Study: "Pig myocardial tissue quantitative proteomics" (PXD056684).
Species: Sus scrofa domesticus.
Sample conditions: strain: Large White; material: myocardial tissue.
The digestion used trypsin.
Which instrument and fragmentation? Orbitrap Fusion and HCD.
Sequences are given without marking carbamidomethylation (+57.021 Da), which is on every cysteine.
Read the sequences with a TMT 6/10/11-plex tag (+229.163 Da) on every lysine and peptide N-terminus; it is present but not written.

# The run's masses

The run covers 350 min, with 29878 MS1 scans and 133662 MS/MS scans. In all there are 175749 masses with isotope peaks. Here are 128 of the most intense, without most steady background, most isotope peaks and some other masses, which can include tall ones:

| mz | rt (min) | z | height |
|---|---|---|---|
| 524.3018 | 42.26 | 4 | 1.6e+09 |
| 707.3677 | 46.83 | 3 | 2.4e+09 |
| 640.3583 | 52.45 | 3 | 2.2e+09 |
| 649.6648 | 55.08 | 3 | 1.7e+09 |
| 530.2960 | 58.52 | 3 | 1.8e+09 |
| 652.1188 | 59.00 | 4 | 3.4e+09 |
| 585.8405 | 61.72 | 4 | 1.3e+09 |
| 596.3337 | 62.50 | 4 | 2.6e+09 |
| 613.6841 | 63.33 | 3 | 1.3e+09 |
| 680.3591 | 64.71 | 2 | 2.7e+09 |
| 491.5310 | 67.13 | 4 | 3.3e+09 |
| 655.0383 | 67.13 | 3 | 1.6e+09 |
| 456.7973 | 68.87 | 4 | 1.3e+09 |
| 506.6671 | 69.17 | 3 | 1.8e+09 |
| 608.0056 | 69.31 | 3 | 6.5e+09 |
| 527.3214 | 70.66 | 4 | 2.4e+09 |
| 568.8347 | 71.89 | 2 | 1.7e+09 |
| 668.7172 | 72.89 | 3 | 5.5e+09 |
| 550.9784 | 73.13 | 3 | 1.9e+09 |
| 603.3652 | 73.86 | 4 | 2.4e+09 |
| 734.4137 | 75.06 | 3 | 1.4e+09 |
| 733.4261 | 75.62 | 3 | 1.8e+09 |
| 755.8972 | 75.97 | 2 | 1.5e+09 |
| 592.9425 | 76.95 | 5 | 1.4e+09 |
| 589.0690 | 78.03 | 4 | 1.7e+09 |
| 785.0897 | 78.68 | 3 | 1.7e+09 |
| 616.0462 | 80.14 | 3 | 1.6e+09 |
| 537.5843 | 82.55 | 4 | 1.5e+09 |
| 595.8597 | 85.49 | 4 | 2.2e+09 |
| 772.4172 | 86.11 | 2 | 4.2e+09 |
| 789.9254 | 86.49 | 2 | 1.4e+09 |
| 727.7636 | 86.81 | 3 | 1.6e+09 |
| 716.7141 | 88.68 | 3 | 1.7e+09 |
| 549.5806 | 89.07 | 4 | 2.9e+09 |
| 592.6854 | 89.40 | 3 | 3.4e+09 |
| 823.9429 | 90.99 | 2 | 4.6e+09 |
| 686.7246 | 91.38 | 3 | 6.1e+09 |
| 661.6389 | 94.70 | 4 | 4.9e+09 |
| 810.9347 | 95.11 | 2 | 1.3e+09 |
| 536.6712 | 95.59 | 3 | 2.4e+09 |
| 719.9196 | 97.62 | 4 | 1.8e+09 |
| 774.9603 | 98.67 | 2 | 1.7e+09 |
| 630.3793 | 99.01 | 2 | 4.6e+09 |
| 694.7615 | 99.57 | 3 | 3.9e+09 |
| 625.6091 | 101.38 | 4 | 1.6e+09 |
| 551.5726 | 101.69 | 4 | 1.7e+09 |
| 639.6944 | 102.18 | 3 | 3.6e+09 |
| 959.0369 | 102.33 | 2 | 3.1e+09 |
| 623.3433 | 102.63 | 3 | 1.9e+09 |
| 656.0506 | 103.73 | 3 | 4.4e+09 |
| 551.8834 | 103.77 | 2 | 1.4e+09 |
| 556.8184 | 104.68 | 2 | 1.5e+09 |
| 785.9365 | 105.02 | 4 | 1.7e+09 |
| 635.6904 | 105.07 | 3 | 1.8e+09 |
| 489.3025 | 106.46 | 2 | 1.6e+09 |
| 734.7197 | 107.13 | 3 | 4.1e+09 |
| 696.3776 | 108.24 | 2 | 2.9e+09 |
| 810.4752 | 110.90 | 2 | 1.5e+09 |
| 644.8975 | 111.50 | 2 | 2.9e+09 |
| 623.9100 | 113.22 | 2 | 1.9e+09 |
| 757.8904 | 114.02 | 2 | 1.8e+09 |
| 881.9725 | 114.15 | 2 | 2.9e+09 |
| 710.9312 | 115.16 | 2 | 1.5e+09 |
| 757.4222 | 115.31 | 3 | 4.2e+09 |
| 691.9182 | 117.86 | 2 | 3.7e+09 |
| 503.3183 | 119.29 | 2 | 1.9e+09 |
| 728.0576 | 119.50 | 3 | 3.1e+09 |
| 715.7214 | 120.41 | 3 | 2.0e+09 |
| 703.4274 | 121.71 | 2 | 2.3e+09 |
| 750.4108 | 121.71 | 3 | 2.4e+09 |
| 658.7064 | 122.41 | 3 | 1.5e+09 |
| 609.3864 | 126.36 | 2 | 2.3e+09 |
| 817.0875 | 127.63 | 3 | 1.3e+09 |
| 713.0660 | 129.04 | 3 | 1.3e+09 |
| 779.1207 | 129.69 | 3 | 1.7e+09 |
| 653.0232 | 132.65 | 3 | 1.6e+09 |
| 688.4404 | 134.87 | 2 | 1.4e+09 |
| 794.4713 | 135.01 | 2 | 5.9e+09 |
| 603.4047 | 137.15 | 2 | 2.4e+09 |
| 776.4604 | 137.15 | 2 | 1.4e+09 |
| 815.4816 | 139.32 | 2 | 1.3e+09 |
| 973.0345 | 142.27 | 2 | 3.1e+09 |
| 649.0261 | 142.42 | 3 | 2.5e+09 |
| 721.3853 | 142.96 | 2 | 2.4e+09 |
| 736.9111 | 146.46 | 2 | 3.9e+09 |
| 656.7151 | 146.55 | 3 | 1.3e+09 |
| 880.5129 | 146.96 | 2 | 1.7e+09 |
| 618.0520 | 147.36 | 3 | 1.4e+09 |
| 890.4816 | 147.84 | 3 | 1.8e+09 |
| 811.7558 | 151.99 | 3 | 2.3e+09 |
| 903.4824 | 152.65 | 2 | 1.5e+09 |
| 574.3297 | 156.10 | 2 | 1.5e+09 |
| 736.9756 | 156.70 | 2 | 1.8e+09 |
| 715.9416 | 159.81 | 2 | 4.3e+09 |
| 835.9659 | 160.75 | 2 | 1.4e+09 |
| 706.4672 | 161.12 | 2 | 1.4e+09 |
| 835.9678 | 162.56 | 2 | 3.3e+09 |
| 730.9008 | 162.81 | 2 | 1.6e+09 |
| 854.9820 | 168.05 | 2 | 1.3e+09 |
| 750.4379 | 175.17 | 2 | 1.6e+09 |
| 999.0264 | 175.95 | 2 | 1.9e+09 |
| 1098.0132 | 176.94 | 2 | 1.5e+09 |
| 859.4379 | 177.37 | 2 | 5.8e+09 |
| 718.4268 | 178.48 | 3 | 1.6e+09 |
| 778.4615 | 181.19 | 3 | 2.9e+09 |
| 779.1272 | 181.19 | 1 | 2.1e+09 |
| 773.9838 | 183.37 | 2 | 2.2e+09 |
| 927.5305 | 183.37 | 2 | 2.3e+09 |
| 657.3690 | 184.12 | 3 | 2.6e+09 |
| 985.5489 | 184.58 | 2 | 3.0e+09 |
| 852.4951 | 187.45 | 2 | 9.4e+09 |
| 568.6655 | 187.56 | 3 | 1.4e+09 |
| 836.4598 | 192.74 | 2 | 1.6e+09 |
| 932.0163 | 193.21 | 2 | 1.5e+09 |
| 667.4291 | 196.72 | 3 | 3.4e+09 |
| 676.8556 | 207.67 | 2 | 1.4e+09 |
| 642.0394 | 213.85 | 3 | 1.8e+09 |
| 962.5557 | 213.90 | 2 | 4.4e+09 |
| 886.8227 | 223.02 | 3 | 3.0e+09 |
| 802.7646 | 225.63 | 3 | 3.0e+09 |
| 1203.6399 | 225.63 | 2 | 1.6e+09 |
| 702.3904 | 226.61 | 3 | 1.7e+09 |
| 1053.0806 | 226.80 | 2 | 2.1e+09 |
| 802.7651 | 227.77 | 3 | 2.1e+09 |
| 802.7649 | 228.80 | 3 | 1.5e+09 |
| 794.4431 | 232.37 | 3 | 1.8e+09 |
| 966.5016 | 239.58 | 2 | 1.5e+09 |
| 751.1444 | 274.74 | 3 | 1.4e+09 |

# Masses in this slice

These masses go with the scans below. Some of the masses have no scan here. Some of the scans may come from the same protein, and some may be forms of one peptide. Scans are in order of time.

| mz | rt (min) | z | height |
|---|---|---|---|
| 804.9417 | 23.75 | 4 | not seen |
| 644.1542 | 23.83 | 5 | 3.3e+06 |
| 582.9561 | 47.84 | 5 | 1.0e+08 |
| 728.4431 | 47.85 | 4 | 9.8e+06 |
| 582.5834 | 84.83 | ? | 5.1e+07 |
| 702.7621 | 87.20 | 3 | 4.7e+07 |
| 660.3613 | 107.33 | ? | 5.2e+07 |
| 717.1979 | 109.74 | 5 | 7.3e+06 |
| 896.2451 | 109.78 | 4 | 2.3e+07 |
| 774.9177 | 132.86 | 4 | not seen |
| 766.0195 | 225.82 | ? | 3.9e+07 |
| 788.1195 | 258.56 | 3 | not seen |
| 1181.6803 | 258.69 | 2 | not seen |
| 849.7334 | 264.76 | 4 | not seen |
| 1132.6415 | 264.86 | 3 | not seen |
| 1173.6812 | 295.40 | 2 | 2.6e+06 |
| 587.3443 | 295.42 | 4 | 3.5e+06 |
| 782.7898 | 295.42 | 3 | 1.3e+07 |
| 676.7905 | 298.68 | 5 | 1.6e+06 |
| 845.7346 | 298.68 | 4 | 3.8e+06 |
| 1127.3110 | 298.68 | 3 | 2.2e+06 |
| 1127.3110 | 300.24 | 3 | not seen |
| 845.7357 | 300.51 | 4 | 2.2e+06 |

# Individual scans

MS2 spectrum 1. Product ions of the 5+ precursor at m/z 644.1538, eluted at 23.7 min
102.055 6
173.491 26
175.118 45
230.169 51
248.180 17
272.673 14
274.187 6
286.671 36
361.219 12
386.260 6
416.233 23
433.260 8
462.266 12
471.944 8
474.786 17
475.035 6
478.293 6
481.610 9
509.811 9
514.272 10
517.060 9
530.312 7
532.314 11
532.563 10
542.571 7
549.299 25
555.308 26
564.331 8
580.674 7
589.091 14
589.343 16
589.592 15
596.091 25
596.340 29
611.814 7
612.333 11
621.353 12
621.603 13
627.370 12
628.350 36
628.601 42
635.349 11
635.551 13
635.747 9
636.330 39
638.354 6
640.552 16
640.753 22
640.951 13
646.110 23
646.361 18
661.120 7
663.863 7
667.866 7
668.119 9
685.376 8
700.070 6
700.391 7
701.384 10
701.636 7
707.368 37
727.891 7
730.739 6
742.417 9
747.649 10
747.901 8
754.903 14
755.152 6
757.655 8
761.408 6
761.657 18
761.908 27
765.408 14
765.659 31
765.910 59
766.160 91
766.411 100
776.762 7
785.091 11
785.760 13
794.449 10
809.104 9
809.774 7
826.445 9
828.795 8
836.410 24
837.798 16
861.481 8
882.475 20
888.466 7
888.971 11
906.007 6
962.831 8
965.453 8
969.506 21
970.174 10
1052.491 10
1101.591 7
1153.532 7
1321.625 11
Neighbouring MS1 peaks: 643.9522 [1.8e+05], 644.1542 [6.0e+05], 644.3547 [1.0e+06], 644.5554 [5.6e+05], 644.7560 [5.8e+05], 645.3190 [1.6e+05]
Marked peaks: imm E (102.055), y1 (175.118), cleaved tag (230.169), y2 (274.187), b3 2+ (286.671), y3 (361.219), b2 (416.233), y4 (462.266), b8 2+ (514.272), y5 (549.299), b3-NH3 (555.308), y6 (636.330), p-H2O 5+ (640.552), p-NH3 5+ (640.753), p-NH3 5+ iso1 (640.951), y7 (707.368), y17 3+ (730.739), b17 3+ (794.449), y20 3+ (826.445), y8 (836.410), y22 3+ (882.475), y15 2+ (888.466), y15 2+ iso1 (888.971), y9 (965.453), y10 (1052.491), y11 (1153.532), y13 (1321.625)
Hits: {"ADRPATGEGKPKPATSEEASSTSVR": "high"}

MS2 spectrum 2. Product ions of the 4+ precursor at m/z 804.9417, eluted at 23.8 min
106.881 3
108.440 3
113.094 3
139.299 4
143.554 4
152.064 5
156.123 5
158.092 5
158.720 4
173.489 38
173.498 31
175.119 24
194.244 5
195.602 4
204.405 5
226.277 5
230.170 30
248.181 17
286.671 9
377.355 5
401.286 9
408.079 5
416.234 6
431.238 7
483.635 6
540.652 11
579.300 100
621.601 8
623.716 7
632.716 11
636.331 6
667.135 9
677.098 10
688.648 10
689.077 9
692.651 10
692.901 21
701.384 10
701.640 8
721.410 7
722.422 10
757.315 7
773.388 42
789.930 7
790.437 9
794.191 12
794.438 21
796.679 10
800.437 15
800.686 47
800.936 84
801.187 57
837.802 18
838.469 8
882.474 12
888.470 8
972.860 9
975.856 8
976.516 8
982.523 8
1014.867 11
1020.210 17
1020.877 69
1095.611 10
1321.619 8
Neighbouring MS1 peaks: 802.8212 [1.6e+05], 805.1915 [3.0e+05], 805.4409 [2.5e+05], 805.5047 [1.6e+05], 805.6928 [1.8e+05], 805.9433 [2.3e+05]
Same neutral mass as scan 1, in a different charge state and at about the same time. Shared peaks include scan 1's b2, b3 2+, y1, y6, y13, y15 2+ and y22 3+.
Marked peaks: y1-NH3 (158.092), y1 (175.119), cleaved tag (230.170), b3 2+ (286.671), b2 (416.234), b12 3+ (632.716), y6 (636.331), b10 2+ (721.410), b15 3+ (722.422), p-H2O 4+ (800.437), p-NH3 4+ (800.686), p-NH3 4+ iso1 (800.936), p-NH3 4+ iso2 (801.187), y22 3+ (882.474), y15 2+ (888.470), y24 3+ (972.860), y17 2+ (1095.611), y13 (1321.619)
Hits: {"ADRPATGEGKPKPATSEEASSTSVR": "fairly high"}

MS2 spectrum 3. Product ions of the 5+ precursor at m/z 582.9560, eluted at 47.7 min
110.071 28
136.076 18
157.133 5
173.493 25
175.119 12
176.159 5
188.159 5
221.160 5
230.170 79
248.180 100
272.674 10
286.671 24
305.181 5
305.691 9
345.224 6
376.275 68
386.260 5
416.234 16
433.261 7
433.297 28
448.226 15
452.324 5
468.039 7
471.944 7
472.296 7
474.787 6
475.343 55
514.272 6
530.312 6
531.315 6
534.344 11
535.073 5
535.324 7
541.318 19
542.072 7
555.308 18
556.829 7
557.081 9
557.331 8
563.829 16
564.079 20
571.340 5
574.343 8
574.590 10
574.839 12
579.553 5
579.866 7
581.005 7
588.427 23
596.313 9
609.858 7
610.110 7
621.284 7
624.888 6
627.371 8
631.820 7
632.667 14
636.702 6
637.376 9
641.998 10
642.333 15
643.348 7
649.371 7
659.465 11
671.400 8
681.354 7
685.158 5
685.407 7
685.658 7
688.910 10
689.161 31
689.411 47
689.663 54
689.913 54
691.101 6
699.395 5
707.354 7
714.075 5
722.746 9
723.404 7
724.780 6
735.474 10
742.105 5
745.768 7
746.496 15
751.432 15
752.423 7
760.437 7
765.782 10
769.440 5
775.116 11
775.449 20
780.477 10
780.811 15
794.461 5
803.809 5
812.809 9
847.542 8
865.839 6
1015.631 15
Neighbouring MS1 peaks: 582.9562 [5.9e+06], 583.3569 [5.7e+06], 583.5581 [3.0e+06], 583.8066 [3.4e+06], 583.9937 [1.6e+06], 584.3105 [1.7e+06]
Marked peaks: cleaved tag (230.170), b3 2+ (286.671), y1 (376.275), b2 (416.234), y2 (475.343), b8 2+ (514.272), b3-NH3 (555.308), p-NH3 5+ (579.553), y3 (588.427), y4 (659.465), b5-NH3 (723.404), y10 2+ (735.474), y5 (746.496), b16 3+ (751.432), b17 3+ (775.116), b17 3+ iso1 (775.449), y17 3+ (780.477), y17 3+ iso1 (780.811), b18 3+ (812.809), y6 (847.542), y8 (1015.631)
Hits: {"ADRPATGEGKPKPATSALVK": "high"}

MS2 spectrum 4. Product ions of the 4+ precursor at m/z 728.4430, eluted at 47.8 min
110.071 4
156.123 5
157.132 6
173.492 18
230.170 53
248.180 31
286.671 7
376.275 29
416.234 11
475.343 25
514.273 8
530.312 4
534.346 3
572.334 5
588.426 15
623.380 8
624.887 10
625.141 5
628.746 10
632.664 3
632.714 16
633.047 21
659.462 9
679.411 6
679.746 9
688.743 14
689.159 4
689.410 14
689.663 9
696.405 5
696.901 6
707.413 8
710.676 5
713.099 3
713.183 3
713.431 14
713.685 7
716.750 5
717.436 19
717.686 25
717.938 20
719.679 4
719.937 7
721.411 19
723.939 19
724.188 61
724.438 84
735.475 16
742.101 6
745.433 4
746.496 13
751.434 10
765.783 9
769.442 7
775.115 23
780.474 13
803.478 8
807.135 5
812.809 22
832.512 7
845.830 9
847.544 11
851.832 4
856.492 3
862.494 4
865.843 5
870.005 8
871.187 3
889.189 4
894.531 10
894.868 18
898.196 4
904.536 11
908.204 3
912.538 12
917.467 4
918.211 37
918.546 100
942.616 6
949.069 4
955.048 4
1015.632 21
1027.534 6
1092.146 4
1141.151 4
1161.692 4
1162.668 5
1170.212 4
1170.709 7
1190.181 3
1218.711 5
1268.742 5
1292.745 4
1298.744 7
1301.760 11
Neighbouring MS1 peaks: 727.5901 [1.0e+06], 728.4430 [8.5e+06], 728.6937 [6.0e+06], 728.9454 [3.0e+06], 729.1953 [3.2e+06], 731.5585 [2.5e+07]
The same neutral mass as scan 3, in a different charge state and at about the same time. Recurring here: that scan's y2, y3, y4, y5, y6, y8, y10 2+ and y17 3+.
Marked peaks: cleaved tag (230.170), b3 2+ (286.671), y1 (376.275), b2 (416.234), y2 (475.343), b8 2+ (514.273), b3 (572.334), y3 (588.426), y12 3+ (628.746), b12 3+ (632.714), b12 3+ iso1 (633.047), y4 (659.462), b14 3+ (688.743), b10 2+ (721.411), p-H2O 4+ (723.939), p-NH3 4+ (724.188), p-NH3 4+ iso1 (724.438), y10 2+ (735.475), y5 (746.496), b16 3+ (751.434), b17 3+ (775.115), y17 3+ (780.474), b18 3+ (812.809), y18 3+ (832.512), b19 3+ (845.830), y6 (847.544), y12 2+ (942.616), y8 (1015.632), b8 (1027.534), y17-NH3 2+ (1161.692), y17 2+ (1170.212), y17 2+ iso1 (1170.709), b18 2+ (1218.711)
Hits: {"ADRPATGEGKPKPATSALVK": "high"}

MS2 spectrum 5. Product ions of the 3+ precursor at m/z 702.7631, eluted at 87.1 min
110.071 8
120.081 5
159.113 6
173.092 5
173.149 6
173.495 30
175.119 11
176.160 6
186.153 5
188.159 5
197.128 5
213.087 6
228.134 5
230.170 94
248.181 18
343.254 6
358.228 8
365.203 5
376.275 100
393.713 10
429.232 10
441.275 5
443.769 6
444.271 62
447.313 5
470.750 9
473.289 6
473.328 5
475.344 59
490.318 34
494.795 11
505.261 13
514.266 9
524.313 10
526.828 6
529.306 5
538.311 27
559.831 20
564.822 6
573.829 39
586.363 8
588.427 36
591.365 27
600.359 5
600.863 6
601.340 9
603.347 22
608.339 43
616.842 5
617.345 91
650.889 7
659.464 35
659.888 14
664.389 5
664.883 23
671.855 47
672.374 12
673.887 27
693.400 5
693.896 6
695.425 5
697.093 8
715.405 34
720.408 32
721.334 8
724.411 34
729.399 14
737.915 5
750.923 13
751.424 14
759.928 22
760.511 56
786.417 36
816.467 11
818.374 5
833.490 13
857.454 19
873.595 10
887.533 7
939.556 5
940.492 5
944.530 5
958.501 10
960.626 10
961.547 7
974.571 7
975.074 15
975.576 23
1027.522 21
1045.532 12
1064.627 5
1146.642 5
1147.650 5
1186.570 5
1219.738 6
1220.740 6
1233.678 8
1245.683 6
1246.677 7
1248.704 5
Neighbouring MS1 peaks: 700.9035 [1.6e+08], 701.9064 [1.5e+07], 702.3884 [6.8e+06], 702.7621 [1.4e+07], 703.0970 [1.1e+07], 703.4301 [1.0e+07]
Marked peaks: internal-TA (173.092), cleaved tag (230.170), b1 (358.228), y1 (376.275), b4 2+ (444.271), y2 (475.344), b5 2+ (494.795), b6-H2O 2+ (529.306), b6 2+ (538.311), b7-H2O 2+ (564.822), b7 2+ (573.829), y3 (588.427), b8-H2O 2+ (608.339), b8 2+ (617.345), y4 (659.464), b9-H2O 2+ (664.883), b9 2+ (673.887), p-NH3 3+ (697.093), b10-H2O 2+ (715.405), b10 2+ (724.411), b11-H2O 2+ (750.923), b11-H2O 2+ iso1 (751.424), b11 2+ (759.928), y5 (760.511), b12 2+ (816.467), y6 (873.595), b4 (887.533), y7 (960.626), b7 (1146.642), b7 iso1 (1147.650), y10 (1219.738), y10 iso1 (1220.740), b8 (1233.678)
Hits: {"QKGDTSASITALVK": "high"}

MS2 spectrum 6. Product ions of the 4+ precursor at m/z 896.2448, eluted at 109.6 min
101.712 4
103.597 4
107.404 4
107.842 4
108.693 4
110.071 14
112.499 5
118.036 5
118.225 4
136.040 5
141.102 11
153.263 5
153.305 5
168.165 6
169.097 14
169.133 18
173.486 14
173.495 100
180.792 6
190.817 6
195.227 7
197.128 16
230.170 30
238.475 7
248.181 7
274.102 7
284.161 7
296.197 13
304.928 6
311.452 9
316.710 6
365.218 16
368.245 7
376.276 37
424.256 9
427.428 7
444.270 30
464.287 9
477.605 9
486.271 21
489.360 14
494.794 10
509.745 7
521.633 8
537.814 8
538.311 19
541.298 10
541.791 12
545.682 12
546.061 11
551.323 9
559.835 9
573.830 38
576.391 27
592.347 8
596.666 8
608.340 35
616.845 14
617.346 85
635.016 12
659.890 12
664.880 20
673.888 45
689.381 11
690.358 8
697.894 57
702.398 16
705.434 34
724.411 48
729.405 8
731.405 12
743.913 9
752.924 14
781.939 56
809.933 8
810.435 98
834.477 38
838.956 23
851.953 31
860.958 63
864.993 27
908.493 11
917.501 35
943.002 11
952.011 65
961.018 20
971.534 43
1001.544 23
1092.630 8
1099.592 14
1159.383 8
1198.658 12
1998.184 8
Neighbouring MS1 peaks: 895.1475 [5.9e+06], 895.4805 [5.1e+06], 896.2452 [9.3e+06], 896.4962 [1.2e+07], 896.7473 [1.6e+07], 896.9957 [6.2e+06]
Marked peaks: imm H (110.071), internal-PA-CO (141.102), internal-PA (169.097), internal-VP-CO (169.133), internal-VP (197.128), cleaved tag (230.170), internal-GDT (274.102), internal-SVP (284.161), internal-PVV (296.197), internal-VPAP (365.218), y1 (376.276), internal-PVVQ (424.256), b4 2+ (444.270), internal-PAPVV (464.287), y6 2+ (486.271), y2 (489.360), b5 2+ (494.794), y12 3+ (521.633), b6 2+ (538.311), y7-H2O 2+ (541.298), y7-NH3 2+ (541.791), b7 2+ (573.830), y3 (576.391), internal-PAPVVQ (592.347), b8-H2O 2+ (608.340), b8 2+ (617.346), b9-H2O 2+ (664.880), b9 2+ (673.888), y10-NH3 2+ (689.381), internal-PVVQHE (690.358), y10 2+ (697.894), y4 (705.434), b10 2+ (724.411), b11-H2O 2+ (743.913), b11 2+ (752.924), y12 2+ (781.939), b12 2+ (810.435), y5 (834.477), b13-H2O 2+ (851.953), b13 2+ (860.958), b14-H2O 2+ (908.493), b14 2+ (917.501), b15-H2O 2+ (952.011), b15 2+ (961.018), y6 (971.534), b16-H2O 2+ (1001.544), y7 (1099.592), y8 (1198.658)
Hits: {"QKGDTSASITGDTLSVPAPVVQHEESIK": "high"}

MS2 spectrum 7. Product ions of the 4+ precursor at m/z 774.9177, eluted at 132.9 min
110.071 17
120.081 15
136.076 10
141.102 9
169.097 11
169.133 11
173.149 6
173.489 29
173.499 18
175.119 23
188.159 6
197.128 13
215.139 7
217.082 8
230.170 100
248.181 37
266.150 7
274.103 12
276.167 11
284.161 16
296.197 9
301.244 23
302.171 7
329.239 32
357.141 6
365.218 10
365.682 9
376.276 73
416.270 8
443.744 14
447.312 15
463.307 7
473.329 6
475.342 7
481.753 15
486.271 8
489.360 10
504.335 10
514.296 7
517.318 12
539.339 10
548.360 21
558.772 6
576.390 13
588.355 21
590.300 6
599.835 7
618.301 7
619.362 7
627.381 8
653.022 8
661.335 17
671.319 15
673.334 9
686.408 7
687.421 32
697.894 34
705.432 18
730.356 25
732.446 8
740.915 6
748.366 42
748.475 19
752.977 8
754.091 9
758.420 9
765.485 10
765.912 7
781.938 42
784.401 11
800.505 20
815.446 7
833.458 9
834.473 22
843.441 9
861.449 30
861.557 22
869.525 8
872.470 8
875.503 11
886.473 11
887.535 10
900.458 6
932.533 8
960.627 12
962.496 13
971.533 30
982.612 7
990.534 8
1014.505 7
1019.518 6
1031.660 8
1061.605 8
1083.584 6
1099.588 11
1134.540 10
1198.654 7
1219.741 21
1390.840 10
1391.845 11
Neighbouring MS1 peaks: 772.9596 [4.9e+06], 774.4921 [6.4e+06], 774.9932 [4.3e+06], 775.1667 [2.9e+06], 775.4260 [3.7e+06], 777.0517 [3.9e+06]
Relative to scan 6, the neutral mass is about 485.31 Da lighter. Shared peaks include that scan's y4, y5, y6, y6 2+, y7, y8, y10 2+ and y12 2+.
Marked peaks: imm H (110.071), cleaved tag (230.170), internal-PAP (266.150), internal-TGD (274.103), internal-SVP (284.161), internal-PVV (296.197), internal-SIT (302.171), internal-VPAP (365.218), y1 (376.276), y6 2+ (486.271), y2 (489.360), y3 (576.390), b4 (590.300), y8 2+ (599.835), b5 (661.335), y4-H2O (687.421), y10 2+ (697.894), y4 (705.432), b6-H2O (730.356), b6 (748.366), y12 2+ (781.938), a7 (833.458), y5 (834.473), b7-H2O (843.441), b7 (861.449), b8 (962.496), y6 (971.533), b9 (1019.518), y7 (1099.588), b10 (1134.540), y8 (1198.654)
Hits: {"GDTSASITGDTLSVPAPVVQHEESIK": "high"}
Looks chimeric with: VSTAVLSITAK (2+, m/z 774.49): b2 (416.270), y2 (447.312), b3 (517.318), y3 (548.360), b4 (588.355), y5 (748.475), b6 (800.505), y6 (861.557), b7 (887.535), y7 (960.627), y8 (1031.660), y10 (1219.741)

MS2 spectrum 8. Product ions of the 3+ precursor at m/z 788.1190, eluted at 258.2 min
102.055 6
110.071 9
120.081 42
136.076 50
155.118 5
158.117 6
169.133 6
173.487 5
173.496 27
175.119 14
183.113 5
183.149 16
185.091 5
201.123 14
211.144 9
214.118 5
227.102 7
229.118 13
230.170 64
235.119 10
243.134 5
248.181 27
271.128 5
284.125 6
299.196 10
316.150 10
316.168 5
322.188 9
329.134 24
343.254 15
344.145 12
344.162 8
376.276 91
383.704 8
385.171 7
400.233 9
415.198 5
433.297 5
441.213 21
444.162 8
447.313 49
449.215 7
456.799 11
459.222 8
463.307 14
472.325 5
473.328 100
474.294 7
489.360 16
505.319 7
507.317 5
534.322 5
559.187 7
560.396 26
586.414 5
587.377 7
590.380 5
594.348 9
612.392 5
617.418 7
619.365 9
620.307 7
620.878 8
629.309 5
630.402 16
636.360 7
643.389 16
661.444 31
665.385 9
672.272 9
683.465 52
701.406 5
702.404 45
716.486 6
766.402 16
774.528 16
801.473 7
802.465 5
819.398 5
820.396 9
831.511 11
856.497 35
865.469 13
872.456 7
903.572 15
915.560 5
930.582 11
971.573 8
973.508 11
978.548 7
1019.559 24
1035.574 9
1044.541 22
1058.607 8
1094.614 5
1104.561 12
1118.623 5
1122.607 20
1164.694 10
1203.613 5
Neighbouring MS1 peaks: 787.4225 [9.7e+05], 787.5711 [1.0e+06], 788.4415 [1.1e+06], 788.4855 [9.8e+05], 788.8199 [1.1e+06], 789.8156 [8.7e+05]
Marked peaks: imm E (102.055), imm F (120.081), imm Y (136.076), cleaved tag (230.170), b1 (343.254), y1 (376.276), internal-PPYT (459.222), y2 (473.328), y3 (586.414), b3 (619.365), y9 2+ (620.878), y4 (683.465), b4 (766.402), b5-CH4SO (801.473), b5 (865.469), b7-CH4SO (971.573), b6 (978.548), b7 (1035.574), b8-CH4SO (1058.607), a8 (1094.614), b8 (1122.607)
Hits: {"LFEM[Oxidation]VLGSPPYTVPLPK": "high"}
Looks chimeric with: MLLDPMGGIVMTNDGNAILR (3+, m/z 787.42): y1 (175.119), y4 (472.325), b2 (474.294), b3 (587.377), y6 (643.389), b4 (702.404), y8 (872.456), y9 (973.508), b8 (1044.541), y11 (1203.613)

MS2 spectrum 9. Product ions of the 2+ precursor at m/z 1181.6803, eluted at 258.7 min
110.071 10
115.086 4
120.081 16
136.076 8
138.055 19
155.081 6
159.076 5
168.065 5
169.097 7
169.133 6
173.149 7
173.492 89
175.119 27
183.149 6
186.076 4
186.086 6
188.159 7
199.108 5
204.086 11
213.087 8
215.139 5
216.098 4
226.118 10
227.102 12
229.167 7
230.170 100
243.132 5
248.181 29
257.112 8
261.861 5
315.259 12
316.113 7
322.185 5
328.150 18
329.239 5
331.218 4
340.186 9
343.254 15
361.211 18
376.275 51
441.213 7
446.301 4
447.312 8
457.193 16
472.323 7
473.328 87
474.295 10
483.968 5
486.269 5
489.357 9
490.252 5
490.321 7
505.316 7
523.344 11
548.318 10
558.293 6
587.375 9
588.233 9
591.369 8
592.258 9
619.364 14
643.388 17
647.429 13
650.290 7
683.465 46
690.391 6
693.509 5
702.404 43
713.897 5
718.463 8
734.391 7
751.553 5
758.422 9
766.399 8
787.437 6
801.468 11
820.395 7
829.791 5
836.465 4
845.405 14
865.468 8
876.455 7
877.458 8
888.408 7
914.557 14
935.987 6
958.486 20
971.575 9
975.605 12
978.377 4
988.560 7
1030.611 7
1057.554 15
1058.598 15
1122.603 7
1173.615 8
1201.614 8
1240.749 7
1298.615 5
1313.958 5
The same neutral mass as scan 8, in a different charge state and at about the same time. Shared peaks include scan 8's b1, b3, b4, b5, b8, y1, y2 and y4.
Marked peaks: imm F (120.081), imm Y (136.076), cleaved tag (230.170), a1 (315.259), b1 (343.254), y1 (376.275), y2 (473.328), b2 (490.321), internal-PPYTV (558.293), a3 (591.369), b3 (619.364), y4 (683.465), b4-CH4SO (702.404), b4 (766.399), b5-CH4SO (801.468), b5 (865.468), b6-CH4SO (914.557), b7-CH4SO (971.575), b8 (1122.603), y9 (1240.749)
Hits: {"LFEM[Oxidation]VLGSPPYTVPLPK": "high"}

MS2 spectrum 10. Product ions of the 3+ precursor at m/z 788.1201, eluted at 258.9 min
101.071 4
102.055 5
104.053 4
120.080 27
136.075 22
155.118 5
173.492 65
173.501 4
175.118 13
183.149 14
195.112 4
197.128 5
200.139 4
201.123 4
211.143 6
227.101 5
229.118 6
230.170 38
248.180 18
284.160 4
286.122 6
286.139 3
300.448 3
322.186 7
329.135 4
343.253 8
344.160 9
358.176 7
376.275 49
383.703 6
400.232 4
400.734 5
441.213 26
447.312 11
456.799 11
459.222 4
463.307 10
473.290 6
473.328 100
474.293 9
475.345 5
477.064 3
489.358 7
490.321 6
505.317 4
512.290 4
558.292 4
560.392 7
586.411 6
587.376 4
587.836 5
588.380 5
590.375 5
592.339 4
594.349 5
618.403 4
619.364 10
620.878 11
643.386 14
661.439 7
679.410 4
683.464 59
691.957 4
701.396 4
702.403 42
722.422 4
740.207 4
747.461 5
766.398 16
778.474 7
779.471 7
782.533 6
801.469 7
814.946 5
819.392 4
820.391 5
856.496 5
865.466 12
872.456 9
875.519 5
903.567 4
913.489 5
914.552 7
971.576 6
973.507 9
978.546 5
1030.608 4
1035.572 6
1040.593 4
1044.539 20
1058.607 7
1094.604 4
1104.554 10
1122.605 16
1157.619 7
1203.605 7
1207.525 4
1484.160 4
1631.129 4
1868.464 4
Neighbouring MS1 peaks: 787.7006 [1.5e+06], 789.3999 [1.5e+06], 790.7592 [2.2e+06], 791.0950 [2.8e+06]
Same precursor as scan 8. The peaks in common include scan 8's b6, b7, b8, y1, y2, y3, y4 and y9 2+.
Marked peaks: imm E (102.055), imm M (104.053), imm F (120.080), imm Y (136.075), cleaved tag (230.170), b1 (343.253), internal-PPY (358.176), y1 (376.275), internal-PPYT (459.222), y2 (473.328), b2 (490.321), internal-PPYTV (558.292), y3 (586.411), b3 (619.364), y9 2+ (620.878), y4 (683.464), b4 (766.398), y5 (782.533), b5-CH4SO (801.469), b5 (865.466), b6-CH4SO (914.552), b7-CH4SO (971.576), b6 (978.546), b7 (1035.572), b8-CH4SO (1058.607), a8 (1094.604), b8 (1122.605)
Hits: {"LFEM[Oxidation]VLGSPPYTVPLPK": "high"}
Looks chimeric with: MLLDPMGGIVMTNDGNAILR (3+, m/z 787.42): y1 (175.118), b2 (474.293), b3 (587.376), y6 (643.386), b4 (702.403), y8 (872.456), y9 (973.507), b8 (1044.539), b9 (1157.619), y11 (1203.605)

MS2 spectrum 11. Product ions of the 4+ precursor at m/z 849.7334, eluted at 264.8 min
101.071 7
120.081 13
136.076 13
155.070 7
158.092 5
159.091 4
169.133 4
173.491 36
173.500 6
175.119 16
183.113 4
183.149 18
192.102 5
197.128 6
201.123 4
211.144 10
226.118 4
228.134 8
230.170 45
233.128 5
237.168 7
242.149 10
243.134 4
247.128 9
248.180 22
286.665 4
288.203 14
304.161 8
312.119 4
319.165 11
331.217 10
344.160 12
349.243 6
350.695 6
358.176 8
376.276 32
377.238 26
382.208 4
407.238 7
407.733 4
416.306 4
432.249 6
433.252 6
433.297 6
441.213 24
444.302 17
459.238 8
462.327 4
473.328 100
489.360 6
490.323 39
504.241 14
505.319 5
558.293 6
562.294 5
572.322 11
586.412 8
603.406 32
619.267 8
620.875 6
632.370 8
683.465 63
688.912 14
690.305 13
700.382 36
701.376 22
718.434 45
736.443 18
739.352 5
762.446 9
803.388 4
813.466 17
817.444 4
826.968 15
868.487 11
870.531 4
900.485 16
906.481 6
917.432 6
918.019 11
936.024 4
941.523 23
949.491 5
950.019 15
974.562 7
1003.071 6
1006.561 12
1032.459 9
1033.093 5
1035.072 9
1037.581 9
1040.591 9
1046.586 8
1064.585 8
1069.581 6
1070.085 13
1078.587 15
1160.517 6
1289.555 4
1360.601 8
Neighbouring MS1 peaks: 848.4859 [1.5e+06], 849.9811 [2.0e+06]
Relative to scan 9, this peptide measures about 1033.56 Da heavier. Shared peaks include that scan's y1, y2 and y4.
Marked peaks: imm F (120.081), imm Y (136.076), cleaved tag (230.170), y2 2+ (237.168), b1 (331.217), internal-PPY (358.176), y1 (376.276), a2 (416.306), b2 (444.302), y2 (473.328), internal-PPYTV (558.293), y3 (586.412), y9 2+ (620.875), b7 2+ (632.370), y4 (683.465), b8 2+ (688.912), b9 2+ (762.446), b10 2+ (826.968), b11 2+ (900.485), b6 (906.481), b12 2+ (950.019), b13 2+ (1006.561), b14 2+ (1035.072), b15-H2O 2+ (1069.581), b15-NH3 2+ (1070.085), b15 2+ (1078.587)
Hits: {"TIPYSDKLFEM[Oxidation]VLGSPPYTVPLPK": "high"}

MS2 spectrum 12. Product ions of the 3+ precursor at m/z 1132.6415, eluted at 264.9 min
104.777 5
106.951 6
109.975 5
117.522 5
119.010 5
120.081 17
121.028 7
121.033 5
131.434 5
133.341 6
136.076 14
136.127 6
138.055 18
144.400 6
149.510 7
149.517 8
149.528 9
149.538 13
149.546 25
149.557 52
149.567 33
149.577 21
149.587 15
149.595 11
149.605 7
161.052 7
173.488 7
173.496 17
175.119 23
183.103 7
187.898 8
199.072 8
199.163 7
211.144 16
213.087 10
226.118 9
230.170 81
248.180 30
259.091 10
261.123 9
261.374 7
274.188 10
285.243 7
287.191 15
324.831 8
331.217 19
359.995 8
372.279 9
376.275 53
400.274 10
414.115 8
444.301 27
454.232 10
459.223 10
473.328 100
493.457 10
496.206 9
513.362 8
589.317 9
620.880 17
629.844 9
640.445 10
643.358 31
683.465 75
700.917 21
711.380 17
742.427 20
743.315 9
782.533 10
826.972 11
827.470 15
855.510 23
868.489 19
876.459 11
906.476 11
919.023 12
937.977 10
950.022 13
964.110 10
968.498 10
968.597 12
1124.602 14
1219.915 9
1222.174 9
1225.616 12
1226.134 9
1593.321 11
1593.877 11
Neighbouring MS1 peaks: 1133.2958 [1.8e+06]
The same neutral mass as scan 11, at another charge and at about the same time. The peaks in common include that scan's b2, b6, b10 2+, b12 2+, y1, y2, y4 and y9 2+.
Marked peaks: imm F (120.081), imm Y (136.076), cleaved tag (230.170), b1 (331.217), y1 (376.275), b2 (444.301), internal-PPYT (459.223), y2 (473.328), a3 (513.362), y9 2+ (620.880), y4 (683.465), y5 (782.533), b10 2+ (826.972), b10 2+ iso1 (827.470), b6 (906.476), b12 2+ (950.022)
Hits: {"TIPYSDKLFEM[Oxidation]VLGSPPYTVPLPK": "fairly high"}

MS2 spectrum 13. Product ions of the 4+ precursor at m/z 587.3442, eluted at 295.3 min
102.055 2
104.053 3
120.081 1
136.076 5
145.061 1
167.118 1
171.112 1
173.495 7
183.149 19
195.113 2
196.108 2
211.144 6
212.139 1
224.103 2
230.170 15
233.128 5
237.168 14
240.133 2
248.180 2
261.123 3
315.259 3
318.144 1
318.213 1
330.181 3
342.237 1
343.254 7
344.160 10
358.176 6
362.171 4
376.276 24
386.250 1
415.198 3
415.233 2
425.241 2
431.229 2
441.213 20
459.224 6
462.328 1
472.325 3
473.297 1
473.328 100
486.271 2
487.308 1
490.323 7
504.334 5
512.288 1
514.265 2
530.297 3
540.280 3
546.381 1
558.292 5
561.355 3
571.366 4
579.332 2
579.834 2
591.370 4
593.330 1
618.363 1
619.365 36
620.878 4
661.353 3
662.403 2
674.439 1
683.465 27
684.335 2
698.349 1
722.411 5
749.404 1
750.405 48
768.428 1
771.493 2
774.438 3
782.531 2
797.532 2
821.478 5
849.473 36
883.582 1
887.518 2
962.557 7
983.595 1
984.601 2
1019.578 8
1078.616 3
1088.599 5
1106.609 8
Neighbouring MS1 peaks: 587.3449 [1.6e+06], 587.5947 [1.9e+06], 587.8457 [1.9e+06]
Compared with scan 8, the neutral mass is about 15.99 Da lighter. Recurring here: scan 8's b1, b3, y1, y2, y4 and y9 2+. Moved by the same mass: that scan's b4 to 750.405, b5 to 849.473, b6 to 962.557, b7 to 1019.578, b8 to 1106.609.
Marked peaks: imm E (102.055), imm M (104.053), imm F (120.081), imm Y (136.076), internal-GS (145.061), internal-PP-CO (167.118), internal-LG (171.112), internal-PL-CO (183.149), internal-PP (195.113), internal-PL (211.144), cleaved tag (230.170), internal-PY-CO (233.128), y2 2+ (237.168), internal-PY (261.123), a1 (315.259), y4 2+ (342.237), b1 (343.254), internal-PYT-H2O (344.160), internal-PPY (358.176), internal-PYT (362.171), y1 (376.276), internal-PPYT (459.224), a2 (462.328), y2 (473.328), b2 (490.323), internal-PPYTV (558.292), a3 (591.370), b3 (619.365), y9 2+ (620.878), y4 (683.465), a4 (722.411), b4 (750.405), y5 (782.531), a5 (821.478), b5 (849.473), y6 (883.582), b6 (962.557), b7 (1019.578), a8 (1078.616), b8-H2O (1088.599), b8 (1106.609)
Hits: {"LFEMVLGSPPYTVPLPK": "high"}
Looks chimeric with: LLDLLEGLTGQK (3+, m/z 586.70): y2 (504.334), y3 (561.355), b3 (571.366), y4 (662.403), b5 (797.532), b7 (983.595)

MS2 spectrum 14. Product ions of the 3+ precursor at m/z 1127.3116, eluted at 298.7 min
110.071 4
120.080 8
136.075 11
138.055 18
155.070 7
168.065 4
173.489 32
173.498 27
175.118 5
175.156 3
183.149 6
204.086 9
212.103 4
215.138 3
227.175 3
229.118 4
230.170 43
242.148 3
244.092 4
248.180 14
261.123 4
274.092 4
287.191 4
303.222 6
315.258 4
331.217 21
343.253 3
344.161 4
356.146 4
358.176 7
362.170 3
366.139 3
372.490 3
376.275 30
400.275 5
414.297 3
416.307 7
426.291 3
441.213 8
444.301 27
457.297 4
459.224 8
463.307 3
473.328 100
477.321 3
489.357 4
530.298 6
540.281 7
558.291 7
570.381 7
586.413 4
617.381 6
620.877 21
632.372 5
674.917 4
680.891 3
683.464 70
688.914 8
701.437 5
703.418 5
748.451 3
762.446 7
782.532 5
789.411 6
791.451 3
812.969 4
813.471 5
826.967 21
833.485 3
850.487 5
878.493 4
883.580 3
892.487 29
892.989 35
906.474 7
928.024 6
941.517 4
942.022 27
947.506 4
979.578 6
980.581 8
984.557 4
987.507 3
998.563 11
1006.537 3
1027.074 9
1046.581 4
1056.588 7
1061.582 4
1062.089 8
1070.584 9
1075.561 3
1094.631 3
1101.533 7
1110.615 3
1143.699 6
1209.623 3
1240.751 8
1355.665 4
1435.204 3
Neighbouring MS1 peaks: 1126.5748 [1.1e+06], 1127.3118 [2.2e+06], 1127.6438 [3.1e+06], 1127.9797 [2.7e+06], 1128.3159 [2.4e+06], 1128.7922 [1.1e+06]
Relative to scan 12, this peptide measures about 15.99 Da lighter. The peaks in common include scan 12's b2, b6, b10 2+, y1, y2, y4, y5 and y9 2+. Moved by the same mass, divided by the ion's charge: scan 12's b12 2+ to 942.022.
Marked peaks: imm F (120.080), imm Y (136.075), cleaved tag (230.170), internal-PY (261.123), a1 (303.222), b1 (331.217), internal-PYT-H2O (344.161), internal-PPY (358.176), internal-PYT (362.170), y1 (376.275), a2 (416.307), b2-H2O (426.291), b2 (444.301), internal-PPYT (459.224), y2 (473.328), internal-PPYTV (558.291), y3 (586.413), y9 2+ (620.877), b7 2+ (632.372), y4 (683.464), b8 2+ (688.914), b9 2+ (762.446), y5 (782.532), b5 (791.451), b10 2+ (826.967), y6 (883.580), b11 2+ (892.487), b11 2+ iso1 (892.989), b6 (906.474), b12 2+ (942.022), b13 2+ (998.563), b14 2+ (1027.074), b15-H2O 2+ (1061.582), b15-H2O 2+ iso1 (1062.089), b15 2+ (1070.584), y8 (1143.699), y9 (1240.751)
Hits: {"TIPYSDKLFEMVLGSPPYTVPLPK": "high"}

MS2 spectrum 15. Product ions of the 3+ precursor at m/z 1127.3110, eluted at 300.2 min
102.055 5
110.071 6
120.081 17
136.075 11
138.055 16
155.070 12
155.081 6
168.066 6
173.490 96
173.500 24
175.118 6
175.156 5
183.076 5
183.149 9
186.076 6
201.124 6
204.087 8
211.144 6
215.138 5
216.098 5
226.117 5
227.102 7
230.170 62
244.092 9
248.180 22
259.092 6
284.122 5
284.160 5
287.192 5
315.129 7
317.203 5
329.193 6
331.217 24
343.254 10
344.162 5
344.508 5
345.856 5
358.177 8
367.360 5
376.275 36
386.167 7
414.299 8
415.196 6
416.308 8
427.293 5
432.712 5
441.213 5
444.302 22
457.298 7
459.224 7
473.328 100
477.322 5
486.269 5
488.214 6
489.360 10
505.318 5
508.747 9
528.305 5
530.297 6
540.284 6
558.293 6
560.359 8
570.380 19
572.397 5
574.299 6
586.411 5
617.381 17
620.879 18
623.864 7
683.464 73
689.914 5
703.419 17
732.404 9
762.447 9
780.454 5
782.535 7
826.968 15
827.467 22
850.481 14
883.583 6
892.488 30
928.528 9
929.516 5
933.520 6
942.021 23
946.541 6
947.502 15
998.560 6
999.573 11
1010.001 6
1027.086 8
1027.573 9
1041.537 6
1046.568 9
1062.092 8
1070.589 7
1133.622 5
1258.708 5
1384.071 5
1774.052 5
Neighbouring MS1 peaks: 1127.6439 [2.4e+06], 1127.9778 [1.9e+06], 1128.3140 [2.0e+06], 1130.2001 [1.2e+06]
The same precursor as scan 14, but 2 min later. Shared peaks include that scan's b15 2+, y1, y2, y3, y4, y5, y6 and y9 2+.
Marked peaks: imm E (102.055), imm F (120.081), imm Y (136.075), cleaved tag (230.170), b1 (331.217), internal-PPY (358.177), y1 (376.275), a2 (416.308), b2 (444.302), internal-PPYT (459.224), y2 (473.328), internal-PPYTV (558.293), y3 (586.411), y9 2+ (620.879), b7-NH3 2+ (623.864), y4 (683.464), b9 2+ (762.447), y5 (782.535), b10 2+ (826.968), b10 2+ iso1 (827.467), y6 (883.583), b11 2+ (892.488), internal-PYSDKL (933.520), b12 2+ (942.021), b13 2+ (998.560), b15 2+ (1070.589)
Hits: {"TIPYSDKLFEMVLGSPPYTVPLPK": "high"}

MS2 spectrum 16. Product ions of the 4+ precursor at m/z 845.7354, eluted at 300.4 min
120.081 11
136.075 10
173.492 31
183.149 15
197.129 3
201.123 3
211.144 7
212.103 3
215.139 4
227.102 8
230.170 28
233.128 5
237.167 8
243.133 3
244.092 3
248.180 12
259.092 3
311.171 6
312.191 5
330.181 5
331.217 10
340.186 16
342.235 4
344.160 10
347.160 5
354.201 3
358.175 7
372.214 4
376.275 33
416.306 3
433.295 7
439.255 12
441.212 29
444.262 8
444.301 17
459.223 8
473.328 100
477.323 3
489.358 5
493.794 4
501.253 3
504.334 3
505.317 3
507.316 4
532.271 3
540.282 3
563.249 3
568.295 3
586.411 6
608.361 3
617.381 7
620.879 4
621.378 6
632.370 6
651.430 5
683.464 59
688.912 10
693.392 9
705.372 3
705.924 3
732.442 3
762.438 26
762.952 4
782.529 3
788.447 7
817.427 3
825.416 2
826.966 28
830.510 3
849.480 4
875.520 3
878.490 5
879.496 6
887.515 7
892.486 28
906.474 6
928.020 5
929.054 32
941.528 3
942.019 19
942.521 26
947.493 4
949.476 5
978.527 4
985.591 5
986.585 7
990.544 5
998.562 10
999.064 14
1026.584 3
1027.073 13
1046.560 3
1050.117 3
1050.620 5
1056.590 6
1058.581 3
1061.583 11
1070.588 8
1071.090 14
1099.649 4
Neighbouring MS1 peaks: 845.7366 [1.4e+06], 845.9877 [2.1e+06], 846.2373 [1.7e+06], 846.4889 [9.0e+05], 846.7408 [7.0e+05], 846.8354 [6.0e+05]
Same neutral mass as scan 14, at another charge, but 2 min later. The peaks in common include that scan's b14 2+, b15 2+, y1, y2, y3, y4, y5 and y9 2+.
Marked peaks: imm F (120.081), imm Y (136.075), internal-IP-CO (183.149), internal-VP (197.129), internal-TV (201.123), internal-IP (211.144), cleaved tag (230.170), y2 2+ (237.167), b1 (331.217), y4 2+ (342.235), internal-PPY (358.175), y1 (376.275), a2 (416.306), b2 (444.301), internal-PPYT (459.223), y2 (473.328), y3 (586.411), y9 2+ (620.879), y9 2+ iso1 (621.378), b7 2+ (632.370), y4 (683.464), b8 2+ (688.912), y5 (782.529), b10 2+ (826.966), b11 2+ (892.486), b6 (906.474), b12 2+ (942.019), b12 2+ iso1 (942.521), b13 2+ (998.562), b13 2+ iso1 (999.064), b14 2+ (1027.073), b15-H2O 2+ (1061.583), b15 2+ (1070.588), b15 2+ iso1 (1071.090)
Hits: {"TIPYSDKLFEMVLGSPPYTVPLPK": "high"}

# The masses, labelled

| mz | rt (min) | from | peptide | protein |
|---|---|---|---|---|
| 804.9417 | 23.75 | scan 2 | ADRPATGEGKPKPATSEEASSTSVR | MICOS complex subunit MIC60 (A0A8D1CJT5) |
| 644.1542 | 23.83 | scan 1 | ADRPATGEGKPKPATSEEASSTSVR | MICOS complex subunit MIC60 (A0A8D1CJT5) |
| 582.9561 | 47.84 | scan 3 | ADRPATGEGKPKPATSALVK | a variant or close relative of MICOS complex subunit MIC60 (A0A8D1CJT5) |
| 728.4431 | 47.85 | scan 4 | ADRPATGEGKPKPATSALVK | a variant or close relative of MICOS complex subunit MIC60 (A0A8D1CJT5) |
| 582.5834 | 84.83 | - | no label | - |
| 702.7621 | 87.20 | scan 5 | QKGDTSASITALVK | a variant or close relative of MICOS complex subunit MIC60 (A0A8D1CJT5) |
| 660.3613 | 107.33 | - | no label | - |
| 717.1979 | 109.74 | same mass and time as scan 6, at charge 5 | QKGDTSASITGDTLSVPAPVVQHEESIK | MICOS complex subunit MIC60 (A0A8D1CJT5) |
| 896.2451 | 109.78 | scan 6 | QKGDTSASITGDTLSVPAPVVQHEESIK | MICOS complex subunit MIC60 (A0A8D1CJT5) |
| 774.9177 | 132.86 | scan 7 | GDTSASITGDTLSVPAPVVQHEESIK | MICOS complex subunit MIC60 (A0A8D1CJT5) |
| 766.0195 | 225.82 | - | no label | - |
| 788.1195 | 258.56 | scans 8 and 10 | LFEM[Oxidation]VLGSPPYTVPLPK | MICOS complex subunit MIC60 (A0A8D1CJT5) |
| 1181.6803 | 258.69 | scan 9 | LFEM[Oxidation]VLGSPPYTVPLPK | MICOS complex subunit MIC60 (A0A8D1CJT5) |
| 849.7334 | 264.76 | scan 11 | TIPYSDKLFEM[Oxidation]VLGSPPYTVPLPK | MICOS complex subunit MIC60 (A0A8D1CJT5) |
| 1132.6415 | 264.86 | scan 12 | TIPYSDKLFEM[Oxidation]VLGSPPYTVPLPK | MICOS complex subunit MIC60 (A0A8D1CJT5) |
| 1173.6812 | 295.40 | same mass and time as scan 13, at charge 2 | LFEMVLGSPPYTVPLPK | MICOS complex subunit MIC60 (A0A8D1CJT5) |
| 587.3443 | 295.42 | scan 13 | LFEMVLGSPPYTVPLPK | MICOS complex subunit MIC60 (A0A8D1CJT5) |
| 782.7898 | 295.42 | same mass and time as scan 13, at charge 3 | LFEMVLGSPPYTVPLPK | MICOS complex subunit MIC60 (A0A8D1CJT5) |
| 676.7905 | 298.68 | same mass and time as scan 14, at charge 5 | TIPYSDKLFEMVLGSPPYTVPLPK | MICOS complex subunit MIC60 (A0A8D1CJT5) |
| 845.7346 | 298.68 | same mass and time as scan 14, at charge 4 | TIPYSDKLFEMVLGSPPYTVPLPK | MICOS complex subunit MIC60 (A0A8D1CJT5) |
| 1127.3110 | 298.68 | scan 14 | TIPYSDKLFEMVLGSPPYTVPLPK | MICOS complex subunit MIC60 (A0A8D1CJT5) |
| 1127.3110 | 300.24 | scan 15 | TIPYSDKLFEMVLGSPPYTVPLPK | MICOS complex subunit MIC60 (A0A8D1CJT5) |
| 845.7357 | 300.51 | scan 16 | TIPYSDKLFEMVLGSPPYTVPLPK | MICOS complex subunit MIC60 (A0A8D1CJT5) |

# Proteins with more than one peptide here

- Scans 1, 2, 3, 4, 5, 6, 7, 8, 9, 10, 11, 12, 13, 14, 15 and 16: 7 peptides of MICOS complex subunit MIC60 (A0A8D1CJT5) or of its close relatives.